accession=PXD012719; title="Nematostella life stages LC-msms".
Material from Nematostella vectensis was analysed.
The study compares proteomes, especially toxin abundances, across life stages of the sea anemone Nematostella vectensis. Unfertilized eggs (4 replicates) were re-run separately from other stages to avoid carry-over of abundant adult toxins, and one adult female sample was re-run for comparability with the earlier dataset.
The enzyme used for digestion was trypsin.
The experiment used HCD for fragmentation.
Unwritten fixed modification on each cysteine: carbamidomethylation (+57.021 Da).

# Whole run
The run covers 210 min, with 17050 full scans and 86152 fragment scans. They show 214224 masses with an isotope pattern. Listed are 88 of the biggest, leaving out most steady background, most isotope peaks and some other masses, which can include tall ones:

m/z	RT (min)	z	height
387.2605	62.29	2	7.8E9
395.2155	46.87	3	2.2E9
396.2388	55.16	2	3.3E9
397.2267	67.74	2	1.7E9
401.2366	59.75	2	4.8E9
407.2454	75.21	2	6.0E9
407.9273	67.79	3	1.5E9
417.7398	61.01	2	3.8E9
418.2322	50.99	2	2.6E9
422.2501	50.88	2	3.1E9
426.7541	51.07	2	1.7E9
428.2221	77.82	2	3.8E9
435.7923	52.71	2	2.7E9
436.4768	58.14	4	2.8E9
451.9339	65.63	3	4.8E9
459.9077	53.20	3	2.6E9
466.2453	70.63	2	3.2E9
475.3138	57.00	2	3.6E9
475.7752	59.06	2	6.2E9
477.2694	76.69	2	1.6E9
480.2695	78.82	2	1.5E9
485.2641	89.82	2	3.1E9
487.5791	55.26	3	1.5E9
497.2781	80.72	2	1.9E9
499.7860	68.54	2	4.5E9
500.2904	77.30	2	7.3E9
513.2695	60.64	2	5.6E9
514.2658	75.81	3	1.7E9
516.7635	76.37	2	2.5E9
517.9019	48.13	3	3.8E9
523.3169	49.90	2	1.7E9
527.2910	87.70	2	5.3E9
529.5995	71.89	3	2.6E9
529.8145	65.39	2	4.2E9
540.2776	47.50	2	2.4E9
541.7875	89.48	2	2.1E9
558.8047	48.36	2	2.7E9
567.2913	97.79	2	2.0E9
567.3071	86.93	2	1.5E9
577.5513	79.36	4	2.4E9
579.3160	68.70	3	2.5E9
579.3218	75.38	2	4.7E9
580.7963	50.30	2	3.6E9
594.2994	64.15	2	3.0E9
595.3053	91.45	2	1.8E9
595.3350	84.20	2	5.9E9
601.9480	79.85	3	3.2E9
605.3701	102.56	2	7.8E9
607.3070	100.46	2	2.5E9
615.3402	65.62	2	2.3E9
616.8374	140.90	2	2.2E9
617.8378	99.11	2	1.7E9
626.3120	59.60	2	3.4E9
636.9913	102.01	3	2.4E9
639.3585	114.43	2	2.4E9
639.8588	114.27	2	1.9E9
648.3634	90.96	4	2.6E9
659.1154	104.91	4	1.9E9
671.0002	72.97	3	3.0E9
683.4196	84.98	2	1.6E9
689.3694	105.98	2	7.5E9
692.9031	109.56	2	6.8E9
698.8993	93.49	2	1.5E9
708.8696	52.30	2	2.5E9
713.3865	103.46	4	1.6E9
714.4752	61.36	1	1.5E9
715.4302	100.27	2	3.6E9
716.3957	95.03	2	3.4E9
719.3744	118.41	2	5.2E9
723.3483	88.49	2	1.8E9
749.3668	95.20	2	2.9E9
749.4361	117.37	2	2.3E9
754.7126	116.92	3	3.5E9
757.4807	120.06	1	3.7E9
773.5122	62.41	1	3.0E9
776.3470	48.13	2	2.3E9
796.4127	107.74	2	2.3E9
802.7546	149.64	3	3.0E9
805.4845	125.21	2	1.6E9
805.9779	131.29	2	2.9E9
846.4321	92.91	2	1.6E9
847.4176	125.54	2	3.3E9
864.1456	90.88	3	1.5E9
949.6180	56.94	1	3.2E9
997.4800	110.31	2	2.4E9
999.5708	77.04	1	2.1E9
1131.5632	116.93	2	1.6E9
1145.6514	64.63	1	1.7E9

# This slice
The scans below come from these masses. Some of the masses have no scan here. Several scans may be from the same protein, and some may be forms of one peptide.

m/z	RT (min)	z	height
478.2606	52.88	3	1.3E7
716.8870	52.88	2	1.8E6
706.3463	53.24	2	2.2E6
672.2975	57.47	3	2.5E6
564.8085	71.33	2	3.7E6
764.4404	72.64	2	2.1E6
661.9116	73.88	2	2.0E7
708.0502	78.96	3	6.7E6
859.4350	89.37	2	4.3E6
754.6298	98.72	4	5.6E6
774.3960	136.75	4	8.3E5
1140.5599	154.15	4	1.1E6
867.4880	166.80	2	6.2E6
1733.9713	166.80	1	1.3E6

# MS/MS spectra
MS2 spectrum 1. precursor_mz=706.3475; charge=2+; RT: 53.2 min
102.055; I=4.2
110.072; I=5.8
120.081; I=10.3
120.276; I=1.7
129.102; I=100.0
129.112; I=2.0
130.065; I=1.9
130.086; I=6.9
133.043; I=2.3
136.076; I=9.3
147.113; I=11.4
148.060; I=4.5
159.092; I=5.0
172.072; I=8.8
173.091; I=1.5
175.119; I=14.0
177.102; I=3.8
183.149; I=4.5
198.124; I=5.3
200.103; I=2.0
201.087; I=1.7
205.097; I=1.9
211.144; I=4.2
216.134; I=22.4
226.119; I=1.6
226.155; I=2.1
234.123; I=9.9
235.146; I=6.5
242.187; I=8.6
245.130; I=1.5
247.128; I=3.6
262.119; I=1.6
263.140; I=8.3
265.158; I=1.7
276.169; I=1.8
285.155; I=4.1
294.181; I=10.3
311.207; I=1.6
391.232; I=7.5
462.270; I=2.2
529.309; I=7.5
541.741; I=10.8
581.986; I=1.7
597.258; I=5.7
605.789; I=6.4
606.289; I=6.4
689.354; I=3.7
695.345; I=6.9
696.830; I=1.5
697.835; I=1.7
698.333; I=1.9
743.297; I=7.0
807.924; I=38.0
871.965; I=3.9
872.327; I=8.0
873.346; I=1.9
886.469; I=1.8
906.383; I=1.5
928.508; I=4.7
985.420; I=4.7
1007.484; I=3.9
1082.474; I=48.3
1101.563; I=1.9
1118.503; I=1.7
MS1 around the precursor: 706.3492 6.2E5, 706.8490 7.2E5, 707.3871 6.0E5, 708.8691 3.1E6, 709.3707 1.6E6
Candidates:
1) LSKPLECTCFR via the M+1 peak (secure, 99%)
Source protein: Ras-related GTP-binding protein (NEMVEDRAFT_v1g188861, A7SEE4)
Ion assignments: 175.119 [y1], 743.297 [y5], 985.420 [y7], 1082.474 [y8], 541.741 [y8^2+], 605.789 [y9^2+], 311.207 [b3-18], 102.055 [immonium E], 120.081 [immonium F], 129.112 [immonium R], 133.043 [immonium C(cam)], 606.289 [y9^2+ 13C]

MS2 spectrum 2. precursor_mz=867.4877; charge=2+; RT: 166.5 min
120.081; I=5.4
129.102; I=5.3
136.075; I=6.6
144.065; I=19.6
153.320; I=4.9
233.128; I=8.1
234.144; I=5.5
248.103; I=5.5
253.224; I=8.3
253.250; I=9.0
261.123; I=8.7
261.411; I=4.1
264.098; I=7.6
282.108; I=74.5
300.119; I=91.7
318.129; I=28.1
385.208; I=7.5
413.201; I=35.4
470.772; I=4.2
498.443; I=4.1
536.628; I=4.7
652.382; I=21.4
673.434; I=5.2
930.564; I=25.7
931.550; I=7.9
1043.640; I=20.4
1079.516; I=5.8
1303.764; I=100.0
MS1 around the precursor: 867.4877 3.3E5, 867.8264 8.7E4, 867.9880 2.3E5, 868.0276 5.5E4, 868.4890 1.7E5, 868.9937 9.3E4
Candidates:
1) (ac)-TSSIPYIGSIINLVSK (probable, 90%)
Source protein: Sm domain-containing protein (NEMVEDRAFT_v1g81599, A7RHB0)
Ion assignments: 234.144 [y2], 673.434 [y6], 930.564 [y9], 1043.640 [y10], 1303.764 [y12], 652.382 [y12^2+], 144.065 [b1], 318.129 [b3], 129.102 [y1-18], 300.119 [b3-18], 413.201 [b4-18], 233.128 [internal-PY-28], 261.123 [internal-PY], 385.208 [internal-SSIP], 136.075 [immonium Y]

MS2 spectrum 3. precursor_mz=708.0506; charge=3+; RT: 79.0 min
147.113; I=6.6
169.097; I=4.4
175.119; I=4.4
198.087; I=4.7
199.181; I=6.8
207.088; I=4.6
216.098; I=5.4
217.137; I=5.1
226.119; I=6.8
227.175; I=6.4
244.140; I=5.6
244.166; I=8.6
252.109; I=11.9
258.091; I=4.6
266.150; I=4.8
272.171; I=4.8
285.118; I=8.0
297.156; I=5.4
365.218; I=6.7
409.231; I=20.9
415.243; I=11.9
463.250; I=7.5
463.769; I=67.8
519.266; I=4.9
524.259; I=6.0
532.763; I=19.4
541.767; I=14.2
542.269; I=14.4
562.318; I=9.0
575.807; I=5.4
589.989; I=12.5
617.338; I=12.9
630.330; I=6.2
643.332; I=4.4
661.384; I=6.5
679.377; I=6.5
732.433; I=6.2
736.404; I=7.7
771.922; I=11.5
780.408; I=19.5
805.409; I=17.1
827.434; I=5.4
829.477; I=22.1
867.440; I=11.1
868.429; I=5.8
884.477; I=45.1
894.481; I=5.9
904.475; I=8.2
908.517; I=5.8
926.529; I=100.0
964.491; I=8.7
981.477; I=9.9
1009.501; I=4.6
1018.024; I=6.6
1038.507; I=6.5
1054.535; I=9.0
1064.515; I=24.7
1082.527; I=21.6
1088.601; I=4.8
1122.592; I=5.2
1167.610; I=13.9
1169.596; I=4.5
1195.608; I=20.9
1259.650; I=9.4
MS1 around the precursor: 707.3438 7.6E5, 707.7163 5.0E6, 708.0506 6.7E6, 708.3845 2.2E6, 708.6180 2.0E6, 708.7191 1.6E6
Candidates: unassigned

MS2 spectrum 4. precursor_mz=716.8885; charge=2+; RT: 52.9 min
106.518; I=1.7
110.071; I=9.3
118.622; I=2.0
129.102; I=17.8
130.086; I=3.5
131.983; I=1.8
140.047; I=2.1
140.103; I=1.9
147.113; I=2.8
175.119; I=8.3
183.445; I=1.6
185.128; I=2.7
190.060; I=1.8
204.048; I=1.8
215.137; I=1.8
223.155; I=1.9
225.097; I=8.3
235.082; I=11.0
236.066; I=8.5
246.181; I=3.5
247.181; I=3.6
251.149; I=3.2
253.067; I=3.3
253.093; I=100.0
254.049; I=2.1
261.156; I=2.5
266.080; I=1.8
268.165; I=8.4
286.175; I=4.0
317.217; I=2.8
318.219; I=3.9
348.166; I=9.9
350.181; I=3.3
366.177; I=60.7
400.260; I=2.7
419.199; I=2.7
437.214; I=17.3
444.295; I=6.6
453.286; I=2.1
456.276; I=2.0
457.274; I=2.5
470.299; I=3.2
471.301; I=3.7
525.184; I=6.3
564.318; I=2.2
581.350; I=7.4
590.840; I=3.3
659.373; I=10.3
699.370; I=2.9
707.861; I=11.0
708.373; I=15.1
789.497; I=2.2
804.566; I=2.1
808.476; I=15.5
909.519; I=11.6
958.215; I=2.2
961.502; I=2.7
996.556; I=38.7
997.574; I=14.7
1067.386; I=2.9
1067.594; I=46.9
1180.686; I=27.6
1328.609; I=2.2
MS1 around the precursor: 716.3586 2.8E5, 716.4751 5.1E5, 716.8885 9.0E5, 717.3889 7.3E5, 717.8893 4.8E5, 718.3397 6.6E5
Candidates:
1) DHLASTGGLHGLVR (secure, 99%)
Source protein: Cation-transporting P-type ATPase N-terminal domain-containing protein (NEMVEDRAFT_v1g166011, A7S3I0)
Ion assignments: 175.119 [y1], 444.295 [y4], 581.350 [y5], 808.476 [y8], 909.519 [y9], 996.556 [y10], 1067.594 [y11], 1180.686 [y12], 590.840 [y12^2+], 659.373 [y13^2+], 253.093 [b2], 366.177 [b3], 437.214 [b4], 235.082 [b2-18], 348.166 [b3-18], 419.199 [b4-18], 225.097 [a2], 708.373 [prec-17^2+], 185.128 [internal-LA], 223.155 [internal-HL-28], 251.149 [internal-HL], 110.071 [immonium H]

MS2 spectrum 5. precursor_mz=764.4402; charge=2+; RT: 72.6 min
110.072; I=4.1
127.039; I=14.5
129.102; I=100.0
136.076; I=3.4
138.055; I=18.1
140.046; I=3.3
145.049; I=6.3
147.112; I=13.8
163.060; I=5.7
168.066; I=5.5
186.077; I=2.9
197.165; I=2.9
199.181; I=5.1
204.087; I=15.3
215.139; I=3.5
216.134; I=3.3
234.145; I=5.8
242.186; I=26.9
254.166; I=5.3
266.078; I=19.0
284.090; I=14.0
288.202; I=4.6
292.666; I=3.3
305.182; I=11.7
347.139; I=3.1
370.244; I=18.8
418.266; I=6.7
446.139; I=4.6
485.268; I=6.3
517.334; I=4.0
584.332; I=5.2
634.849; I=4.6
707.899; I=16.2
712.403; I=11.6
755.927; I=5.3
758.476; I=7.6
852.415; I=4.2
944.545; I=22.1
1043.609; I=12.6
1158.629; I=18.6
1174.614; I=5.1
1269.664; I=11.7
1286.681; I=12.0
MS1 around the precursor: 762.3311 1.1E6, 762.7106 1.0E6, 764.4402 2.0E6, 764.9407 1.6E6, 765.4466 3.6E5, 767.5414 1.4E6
Candidates:
1) LKQDVADLQVLASK (favoured, 75%)
Ion assignments: 147.112 [y1], 234.145 [y2], 305.182 [y3], 418.266 [y4], 517.334 [y5], 758.476 [y7], 944.545 [y9], 1043.609 [y10], 1158.629 [y11], 1286.681 [y12], 707.899 [y13^2+], 242.186 [b2], 370.244 [b3], 485.268 [b4], 129.102 [y1-18], 216.134 [y2-18], 1269.664 [y12-17], 634.849 [y12-18^2+], 755.927 [prec-17^2+]

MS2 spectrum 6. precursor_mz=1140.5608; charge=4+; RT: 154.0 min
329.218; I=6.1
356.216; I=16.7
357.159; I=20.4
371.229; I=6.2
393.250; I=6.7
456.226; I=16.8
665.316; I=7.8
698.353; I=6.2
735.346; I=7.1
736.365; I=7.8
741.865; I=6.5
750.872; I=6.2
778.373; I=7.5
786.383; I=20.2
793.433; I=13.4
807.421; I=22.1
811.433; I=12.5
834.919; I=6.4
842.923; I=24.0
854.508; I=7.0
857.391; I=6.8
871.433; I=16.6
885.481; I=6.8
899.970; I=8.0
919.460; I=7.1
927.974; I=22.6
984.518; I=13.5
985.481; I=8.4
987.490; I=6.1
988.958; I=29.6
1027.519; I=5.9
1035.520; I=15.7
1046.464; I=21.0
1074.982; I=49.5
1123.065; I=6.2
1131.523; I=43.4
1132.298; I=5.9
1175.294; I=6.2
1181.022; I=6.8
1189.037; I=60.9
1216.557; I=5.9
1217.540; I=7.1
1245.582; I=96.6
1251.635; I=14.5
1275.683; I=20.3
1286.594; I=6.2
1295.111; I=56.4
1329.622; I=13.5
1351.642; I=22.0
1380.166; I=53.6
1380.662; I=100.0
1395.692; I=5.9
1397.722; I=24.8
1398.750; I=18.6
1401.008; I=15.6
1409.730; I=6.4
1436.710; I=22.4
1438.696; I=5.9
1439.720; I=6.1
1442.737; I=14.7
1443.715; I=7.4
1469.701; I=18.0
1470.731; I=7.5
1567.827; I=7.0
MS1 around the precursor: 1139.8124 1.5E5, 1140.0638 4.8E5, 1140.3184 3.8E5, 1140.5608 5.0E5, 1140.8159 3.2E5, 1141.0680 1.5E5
Candidates:
1) EILPMQVGNKTECALLGLVLDLGDTYQDYRDNNPESTFVK via the M+3 peak (secure, 99%)
Source protein: Cation-transporting P-type ATPase N-terminal domain-containing protein (NEMVEDRAFT_v1g166011, A7S3I0)
Ion assignments: 393.250 [y3], 807.421 [y7], 1035.520 [y9], 1469.701 [y12], 735.346 [y12^2+], 988.958 [y16^2+], 1046.464 [y17^2+], 1074.982 [y18^2+], 1131.523 [y19^2+], 1189.037 [y20^2+], 1245.582 [y21^2+], 1295.111 [y22^2+], 1351.642 [y23^2+], 1380.166 [y24^2+], 1436.710 [y25^2+], 1401.008 [y37^3+], 1438.696 [y38^3+], 356.216 [b3], 811.433 [b7], 750.872 [b13^2+], 786.383 [b14^2+], 842.923 [b15^2+], 927.974 [b17^2+], 984.518 [b18^2+], 1470.731 [b39^3+], 1286.594 [y22-17^2+], 793.433 [b7-18], 741.865 [b13-18^2+], 919.460 [b17-17^2+], 357.159 [internal-PMQ], 456.226 [internal-PMQV], 1380.662 [y24^2+ 13C]

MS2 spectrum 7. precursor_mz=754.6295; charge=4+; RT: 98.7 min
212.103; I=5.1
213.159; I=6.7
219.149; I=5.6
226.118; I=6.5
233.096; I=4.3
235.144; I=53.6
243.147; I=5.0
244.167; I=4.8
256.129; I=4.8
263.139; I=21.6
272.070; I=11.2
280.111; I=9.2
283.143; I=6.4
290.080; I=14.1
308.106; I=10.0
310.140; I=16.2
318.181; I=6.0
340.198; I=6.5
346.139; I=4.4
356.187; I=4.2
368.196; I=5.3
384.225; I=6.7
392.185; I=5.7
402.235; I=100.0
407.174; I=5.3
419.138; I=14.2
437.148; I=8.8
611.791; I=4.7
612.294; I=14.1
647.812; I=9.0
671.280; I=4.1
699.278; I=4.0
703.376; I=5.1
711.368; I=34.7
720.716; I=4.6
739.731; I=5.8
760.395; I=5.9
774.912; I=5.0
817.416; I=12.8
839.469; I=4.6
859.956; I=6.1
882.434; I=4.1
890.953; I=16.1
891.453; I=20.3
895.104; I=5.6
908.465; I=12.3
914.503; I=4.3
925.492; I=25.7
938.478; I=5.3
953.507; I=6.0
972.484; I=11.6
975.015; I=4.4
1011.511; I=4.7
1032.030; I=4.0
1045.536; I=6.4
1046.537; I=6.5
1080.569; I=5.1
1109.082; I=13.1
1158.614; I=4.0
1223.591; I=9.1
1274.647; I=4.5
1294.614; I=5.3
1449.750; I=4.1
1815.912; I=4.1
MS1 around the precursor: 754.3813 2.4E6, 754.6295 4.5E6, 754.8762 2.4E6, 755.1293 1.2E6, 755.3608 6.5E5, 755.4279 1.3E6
Candidates:
1) YVECFVGPNVMAVHTMLINKPPDPGTK via the M+1 peak (secure, 99%)
Source protein: phytanoyl-CoA dioxygenase (NEMVEDRAFT_v1g236889, A7S3H7)
Ion assignments: 402.235 [y4], 711.368 [y7], 356.187 [y7^2+], 839.469 [y8], 953.507 [y9], 774.912 [y14^2+], 859.956 [y16^2+], 925.492 [y17^2+], 975.015 [y18^2+], 1032.030 [y19^2+], 1080.569 [y20^2+], 720.716 [y20^3+], 1109.082 [y21^2+], 739.731 [y21^3+], 1158.614 [y22^2+], 263.139 [b2], 392.185 [b3], 699.278 [b5], 384.225 [y4-18], 235.144 [a2], 212.103 [internal-PN], 233.096 [internal-TM], 243.147 [internal-NK], 256.129 [internal-PGT], 272.070 [internal-EC-18], 280.111 [internal-CF-28], 290.080 [internal-EC], 308.106 [internal-CF], 310.140 [internal-PPD], 340.198 [internal-NKP], 368.196 [internal-VGPN], 407.174 [internal-CFV], 419.138 [internal-ECF-18], 437.148 [internal-ECF]

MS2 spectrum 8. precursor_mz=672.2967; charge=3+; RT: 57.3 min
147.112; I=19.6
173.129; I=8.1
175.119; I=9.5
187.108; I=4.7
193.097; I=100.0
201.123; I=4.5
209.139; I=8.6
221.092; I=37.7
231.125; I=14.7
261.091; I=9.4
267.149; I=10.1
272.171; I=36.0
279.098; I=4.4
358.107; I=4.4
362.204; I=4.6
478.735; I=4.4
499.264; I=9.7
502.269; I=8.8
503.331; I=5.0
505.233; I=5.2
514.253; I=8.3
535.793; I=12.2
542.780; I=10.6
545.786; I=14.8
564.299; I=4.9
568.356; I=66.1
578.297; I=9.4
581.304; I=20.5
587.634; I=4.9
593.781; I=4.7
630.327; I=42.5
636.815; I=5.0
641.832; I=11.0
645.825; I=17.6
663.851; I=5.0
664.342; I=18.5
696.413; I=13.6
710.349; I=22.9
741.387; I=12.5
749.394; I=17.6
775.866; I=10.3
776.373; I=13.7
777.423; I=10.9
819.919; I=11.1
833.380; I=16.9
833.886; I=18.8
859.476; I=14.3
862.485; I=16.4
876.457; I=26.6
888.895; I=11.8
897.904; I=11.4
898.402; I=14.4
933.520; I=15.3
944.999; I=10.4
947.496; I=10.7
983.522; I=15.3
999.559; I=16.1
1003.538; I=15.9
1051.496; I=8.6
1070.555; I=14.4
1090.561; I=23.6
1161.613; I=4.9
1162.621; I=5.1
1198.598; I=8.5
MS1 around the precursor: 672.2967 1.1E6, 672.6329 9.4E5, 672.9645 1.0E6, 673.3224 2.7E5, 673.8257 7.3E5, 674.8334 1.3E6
Candidates:
1) GYEDMEEASGSYQPAKPR (secure, 99%)
Source protein: SH3 domain-containing protein (NEMVEDRAFT_v1g79346, A7RF47)
Ion assignments: 175.119 [y1], 272.171 [y2], 568.356 [y5], 696.413 [y6], 859.476 [y7], 1003.538 [y9], 502.269 [y9^2+], 1090.561 [y10], 545.786 [y10^2+], 581.304 [y11^2+], 645.825 [y12^2+], 710.349 [y13^2+], 775.866 [y14^2+], 833.380 [y15^2+], 897.904 [y16^2+], 221.092 [b2], 636.815 [y12-18^2+], 888.895 [y16-18^2+], 193.097 [a2], 261.091 [internal-ME], 776.373 [y14^2+ 13C], 833.886 [y15^2+ 13C], 898.402 [y16^2+ 13C]

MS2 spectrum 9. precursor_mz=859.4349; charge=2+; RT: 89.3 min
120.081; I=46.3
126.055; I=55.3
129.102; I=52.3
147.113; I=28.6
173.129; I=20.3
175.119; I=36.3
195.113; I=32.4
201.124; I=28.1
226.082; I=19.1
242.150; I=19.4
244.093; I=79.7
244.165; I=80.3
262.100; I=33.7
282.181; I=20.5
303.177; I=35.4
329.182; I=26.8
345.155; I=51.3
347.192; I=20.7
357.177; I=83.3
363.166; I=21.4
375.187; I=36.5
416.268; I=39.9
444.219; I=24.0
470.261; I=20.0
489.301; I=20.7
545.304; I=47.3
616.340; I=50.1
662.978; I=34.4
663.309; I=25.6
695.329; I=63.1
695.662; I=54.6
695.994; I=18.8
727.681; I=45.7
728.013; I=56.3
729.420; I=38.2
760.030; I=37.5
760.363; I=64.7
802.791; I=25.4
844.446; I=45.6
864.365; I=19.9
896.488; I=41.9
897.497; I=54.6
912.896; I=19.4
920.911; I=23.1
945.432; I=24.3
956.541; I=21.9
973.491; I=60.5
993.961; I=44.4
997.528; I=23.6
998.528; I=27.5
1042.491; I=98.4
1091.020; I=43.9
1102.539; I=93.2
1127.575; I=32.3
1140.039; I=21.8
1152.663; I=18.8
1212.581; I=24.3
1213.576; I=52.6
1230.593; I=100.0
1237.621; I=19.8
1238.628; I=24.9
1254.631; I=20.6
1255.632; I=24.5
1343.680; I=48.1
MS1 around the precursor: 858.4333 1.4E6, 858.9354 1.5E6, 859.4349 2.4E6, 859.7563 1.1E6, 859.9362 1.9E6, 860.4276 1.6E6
Candidates:
1) SSSLLQEEDLAEIQR (secure, 99%)
Source protein: EF-hand domain-containing protein (NEMVEDRAFT_v1g186732, A7S7U9)
Ion assignments: 175.119 [y1], 303.177 [y2], 416.268 [y3], 545.304 [y4], 729.420 [y6], 844.446 [y7], 973.491 [y8], 1230.593 [y10], 1343.680 [y11], 262.100 [b3], 375.187 [b4], 616.340 [b6], 1102.539 [b10], 1212.581 [y10-18], 1213.576 [y10-17], 244.093 [b3-18], 357.177 [b4-18], 470.261 [b5-18], 347.192 [a4]

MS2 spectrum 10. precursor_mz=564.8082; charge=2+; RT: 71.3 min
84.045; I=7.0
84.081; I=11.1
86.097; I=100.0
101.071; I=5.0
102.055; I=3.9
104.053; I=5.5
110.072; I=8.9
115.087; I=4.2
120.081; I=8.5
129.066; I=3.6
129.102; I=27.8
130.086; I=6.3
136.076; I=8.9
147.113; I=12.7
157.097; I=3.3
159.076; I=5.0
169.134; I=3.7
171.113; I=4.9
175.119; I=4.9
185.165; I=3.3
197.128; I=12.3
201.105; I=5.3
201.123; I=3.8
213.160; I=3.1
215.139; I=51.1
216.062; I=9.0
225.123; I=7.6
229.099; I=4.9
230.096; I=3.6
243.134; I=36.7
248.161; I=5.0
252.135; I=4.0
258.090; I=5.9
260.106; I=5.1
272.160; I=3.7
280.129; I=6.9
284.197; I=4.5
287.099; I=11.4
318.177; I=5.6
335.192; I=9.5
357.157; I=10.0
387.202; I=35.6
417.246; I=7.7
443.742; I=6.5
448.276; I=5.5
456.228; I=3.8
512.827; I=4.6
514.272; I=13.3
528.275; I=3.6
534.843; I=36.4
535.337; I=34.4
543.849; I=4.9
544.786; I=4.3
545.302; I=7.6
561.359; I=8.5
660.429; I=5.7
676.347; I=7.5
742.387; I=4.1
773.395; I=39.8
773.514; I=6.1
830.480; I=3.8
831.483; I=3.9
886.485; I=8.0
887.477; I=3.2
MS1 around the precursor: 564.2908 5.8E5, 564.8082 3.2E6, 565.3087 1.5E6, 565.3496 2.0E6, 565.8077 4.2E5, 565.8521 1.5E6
Candidates:
1) EILPMQVGNK (secure, 99%)
Source protein: Cation-transporting P-type ATPase N-terminal domain-containing protein (NEMVEDRAFT_v1g166011, A7S3I0)
Ion assignments: 147.113 [y1], 318.177 [y3], 417.246 [y4], 545.302 [y5], 676.347 [y6], 773.395 [y7], 387.202 [y7^2+], 886.485 [y8], 443.742 [y8^2+], 243.134 [b2], 129.102 [y1-18], 130.086 [y1-17], 528.275 [y5-17], 225.123 [b2-18], 102.055 [a1], 215.139 [a2], 157.097 [internal-VG], 201.105 [internal-PM-28], 229.099 [internal-PM], 260.106 [internal-MQ], 357.157 [internal-PMQ], 456.228 [internal-PMQV], 84.045 [immonium E-18], 84.081 [immonium K-17], 86.097 [immonium L/I], 101.071 [immonium Q], 104.053 [immonium M]

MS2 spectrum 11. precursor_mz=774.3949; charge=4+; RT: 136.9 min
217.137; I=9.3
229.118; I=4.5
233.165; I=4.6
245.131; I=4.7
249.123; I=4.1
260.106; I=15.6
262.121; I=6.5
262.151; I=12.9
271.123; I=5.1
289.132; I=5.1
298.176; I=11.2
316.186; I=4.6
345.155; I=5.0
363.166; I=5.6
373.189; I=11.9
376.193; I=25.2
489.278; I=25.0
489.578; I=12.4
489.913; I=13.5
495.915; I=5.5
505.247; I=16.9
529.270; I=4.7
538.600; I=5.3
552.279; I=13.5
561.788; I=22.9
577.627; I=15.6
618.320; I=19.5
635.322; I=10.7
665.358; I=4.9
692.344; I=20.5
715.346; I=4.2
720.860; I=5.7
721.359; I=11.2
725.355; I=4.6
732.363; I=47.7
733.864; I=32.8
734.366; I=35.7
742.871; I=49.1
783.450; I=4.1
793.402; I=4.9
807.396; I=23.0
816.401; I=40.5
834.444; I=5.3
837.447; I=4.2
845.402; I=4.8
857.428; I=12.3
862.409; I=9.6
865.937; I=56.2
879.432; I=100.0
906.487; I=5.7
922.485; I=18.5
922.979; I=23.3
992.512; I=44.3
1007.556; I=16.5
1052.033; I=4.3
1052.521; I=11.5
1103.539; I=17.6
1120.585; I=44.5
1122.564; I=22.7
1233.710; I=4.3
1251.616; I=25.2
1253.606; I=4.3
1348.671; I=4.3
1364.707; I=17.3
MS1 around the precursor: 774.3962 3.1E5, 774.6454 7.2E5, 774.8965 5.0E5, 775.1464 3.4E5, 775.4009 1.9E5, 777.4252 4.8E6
Candidates:
1) CKPTQHSAVIFNTFVLMQLFNEINSR (secure, 99%)
Source protein: Cation-transporting P-type ATPase N-terminal domain-containing protein (NEMVEDRAFT_v1g166011, A7S3I0)
Ion assignments: 262.151 [y2], 376.193 [y3], 489.278 [y4], 618.320 [y5], 732.363 [y6], 879.432 [y7], 992.512 [y8], 1120.585 [y9], 1251.616 [y10], 1364.707 [y11], 289.132 [b2], 505.247 [b9^2+], 1122.564 [b10], 561.788 [b10^2+], 635.322 [b11^2+], 692.344 [b12^2+], 742.871 [b13^2+], 816.401 [b14^2+], 865.937 [b15^2+], 577.627 [b15^3+], 922.485 [b16^2+], 1052.033 [b18^2+], 862.409 [y7-17], 1103.539 [y9-17], 552.279 [y9-17^2+], 271.123 [b2-18], 733.864 [b13-18^2+], 807.396 [b14-18^2+], 857.428 [b15-17^2+], 217.137 [internal-LM-28], 245.131 [internal-LM], 249.123 [internal-TF], 260.106 [internal-MQ], 262.121 [internal-FN], 345.155 [internal-FNT-18], 363.166 [internal-FNT], 373.189 [internal-LMQ], 734.366 [b13-18^2+ 13C], 922.979 [b16^2+ 13C]

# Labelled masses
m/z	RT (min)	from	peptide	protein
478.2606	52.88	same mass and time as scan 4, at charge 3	DHLASTGGLHGLVR	Cation-transporting P-type ATPase N-terminal domain-containing protein (A7S3I0)
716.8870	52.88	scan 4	DHLASTGGLHGLVR	Cation-transporting P-type ATPase N-terminal domain-containing protein (A7S3I0)
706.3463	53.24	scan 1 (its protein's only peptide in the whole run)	LSKPLECTCFR via the M+1 peak	Ras-related GTP-binding protein (A7SEE4) (rests on one peptide)
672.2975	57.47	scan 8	GYEDMEEASGSYQPAKPR	SH3 domain-containing protein (A7RF47)
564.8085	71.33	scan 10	EILPMQVGNK	Cation-transporting P-type ATPase N-terminal domain-containing protein (A7S3I0)
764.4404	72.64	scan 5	LKQDVADLQVLASK (uncertain)	-
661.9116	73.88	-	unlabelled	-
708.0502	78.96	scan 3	unlabelled	-
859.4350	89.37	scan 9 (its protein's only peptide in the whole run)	SSSLLQEEDLAEIQR	EF-hand domain-containing protein (A7S7U9) (rests on one peptide)
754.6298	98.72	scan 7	YVECFVGPNVMAVHTMLINKPPDPGTK via the M+1 peak	phytanoyl-CoA dioxygenase (A7S3H7)
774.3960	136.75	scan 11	CKPTQHSAVIFNTFVLMQLFNEINSR	Cation-transporting P-type ATPase N-terminal domain-containing protein (A7S3I0)
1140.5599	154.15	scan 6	EILPMQVGNKTECALLGLVLDLGDTYQDYRDNNPESTFVK via the M+3 peak	Cation-transporting P-type ATPase N-terminal domain-containing protein (A7S3I0)
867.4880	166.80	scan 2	(ac)-TSSIPYIGSIINLVSK	Sm domain-containing protein (A7RHB0)
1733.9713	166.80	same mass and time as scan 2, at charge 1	(ac)-TSSIPYIGSIINLVSK	Sm domain-containing protein (A7RHB0)

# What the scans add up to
- Scans 4, 6, 10 and 11: 4 peptides of Cation-transporting P-type ATPase N-terminal domain-containing protein (NEMVEDRAFT_v1g166011, A7S3I0). These scans cover residues 48-61, 504-543 and 940-965 of its 1124 residues.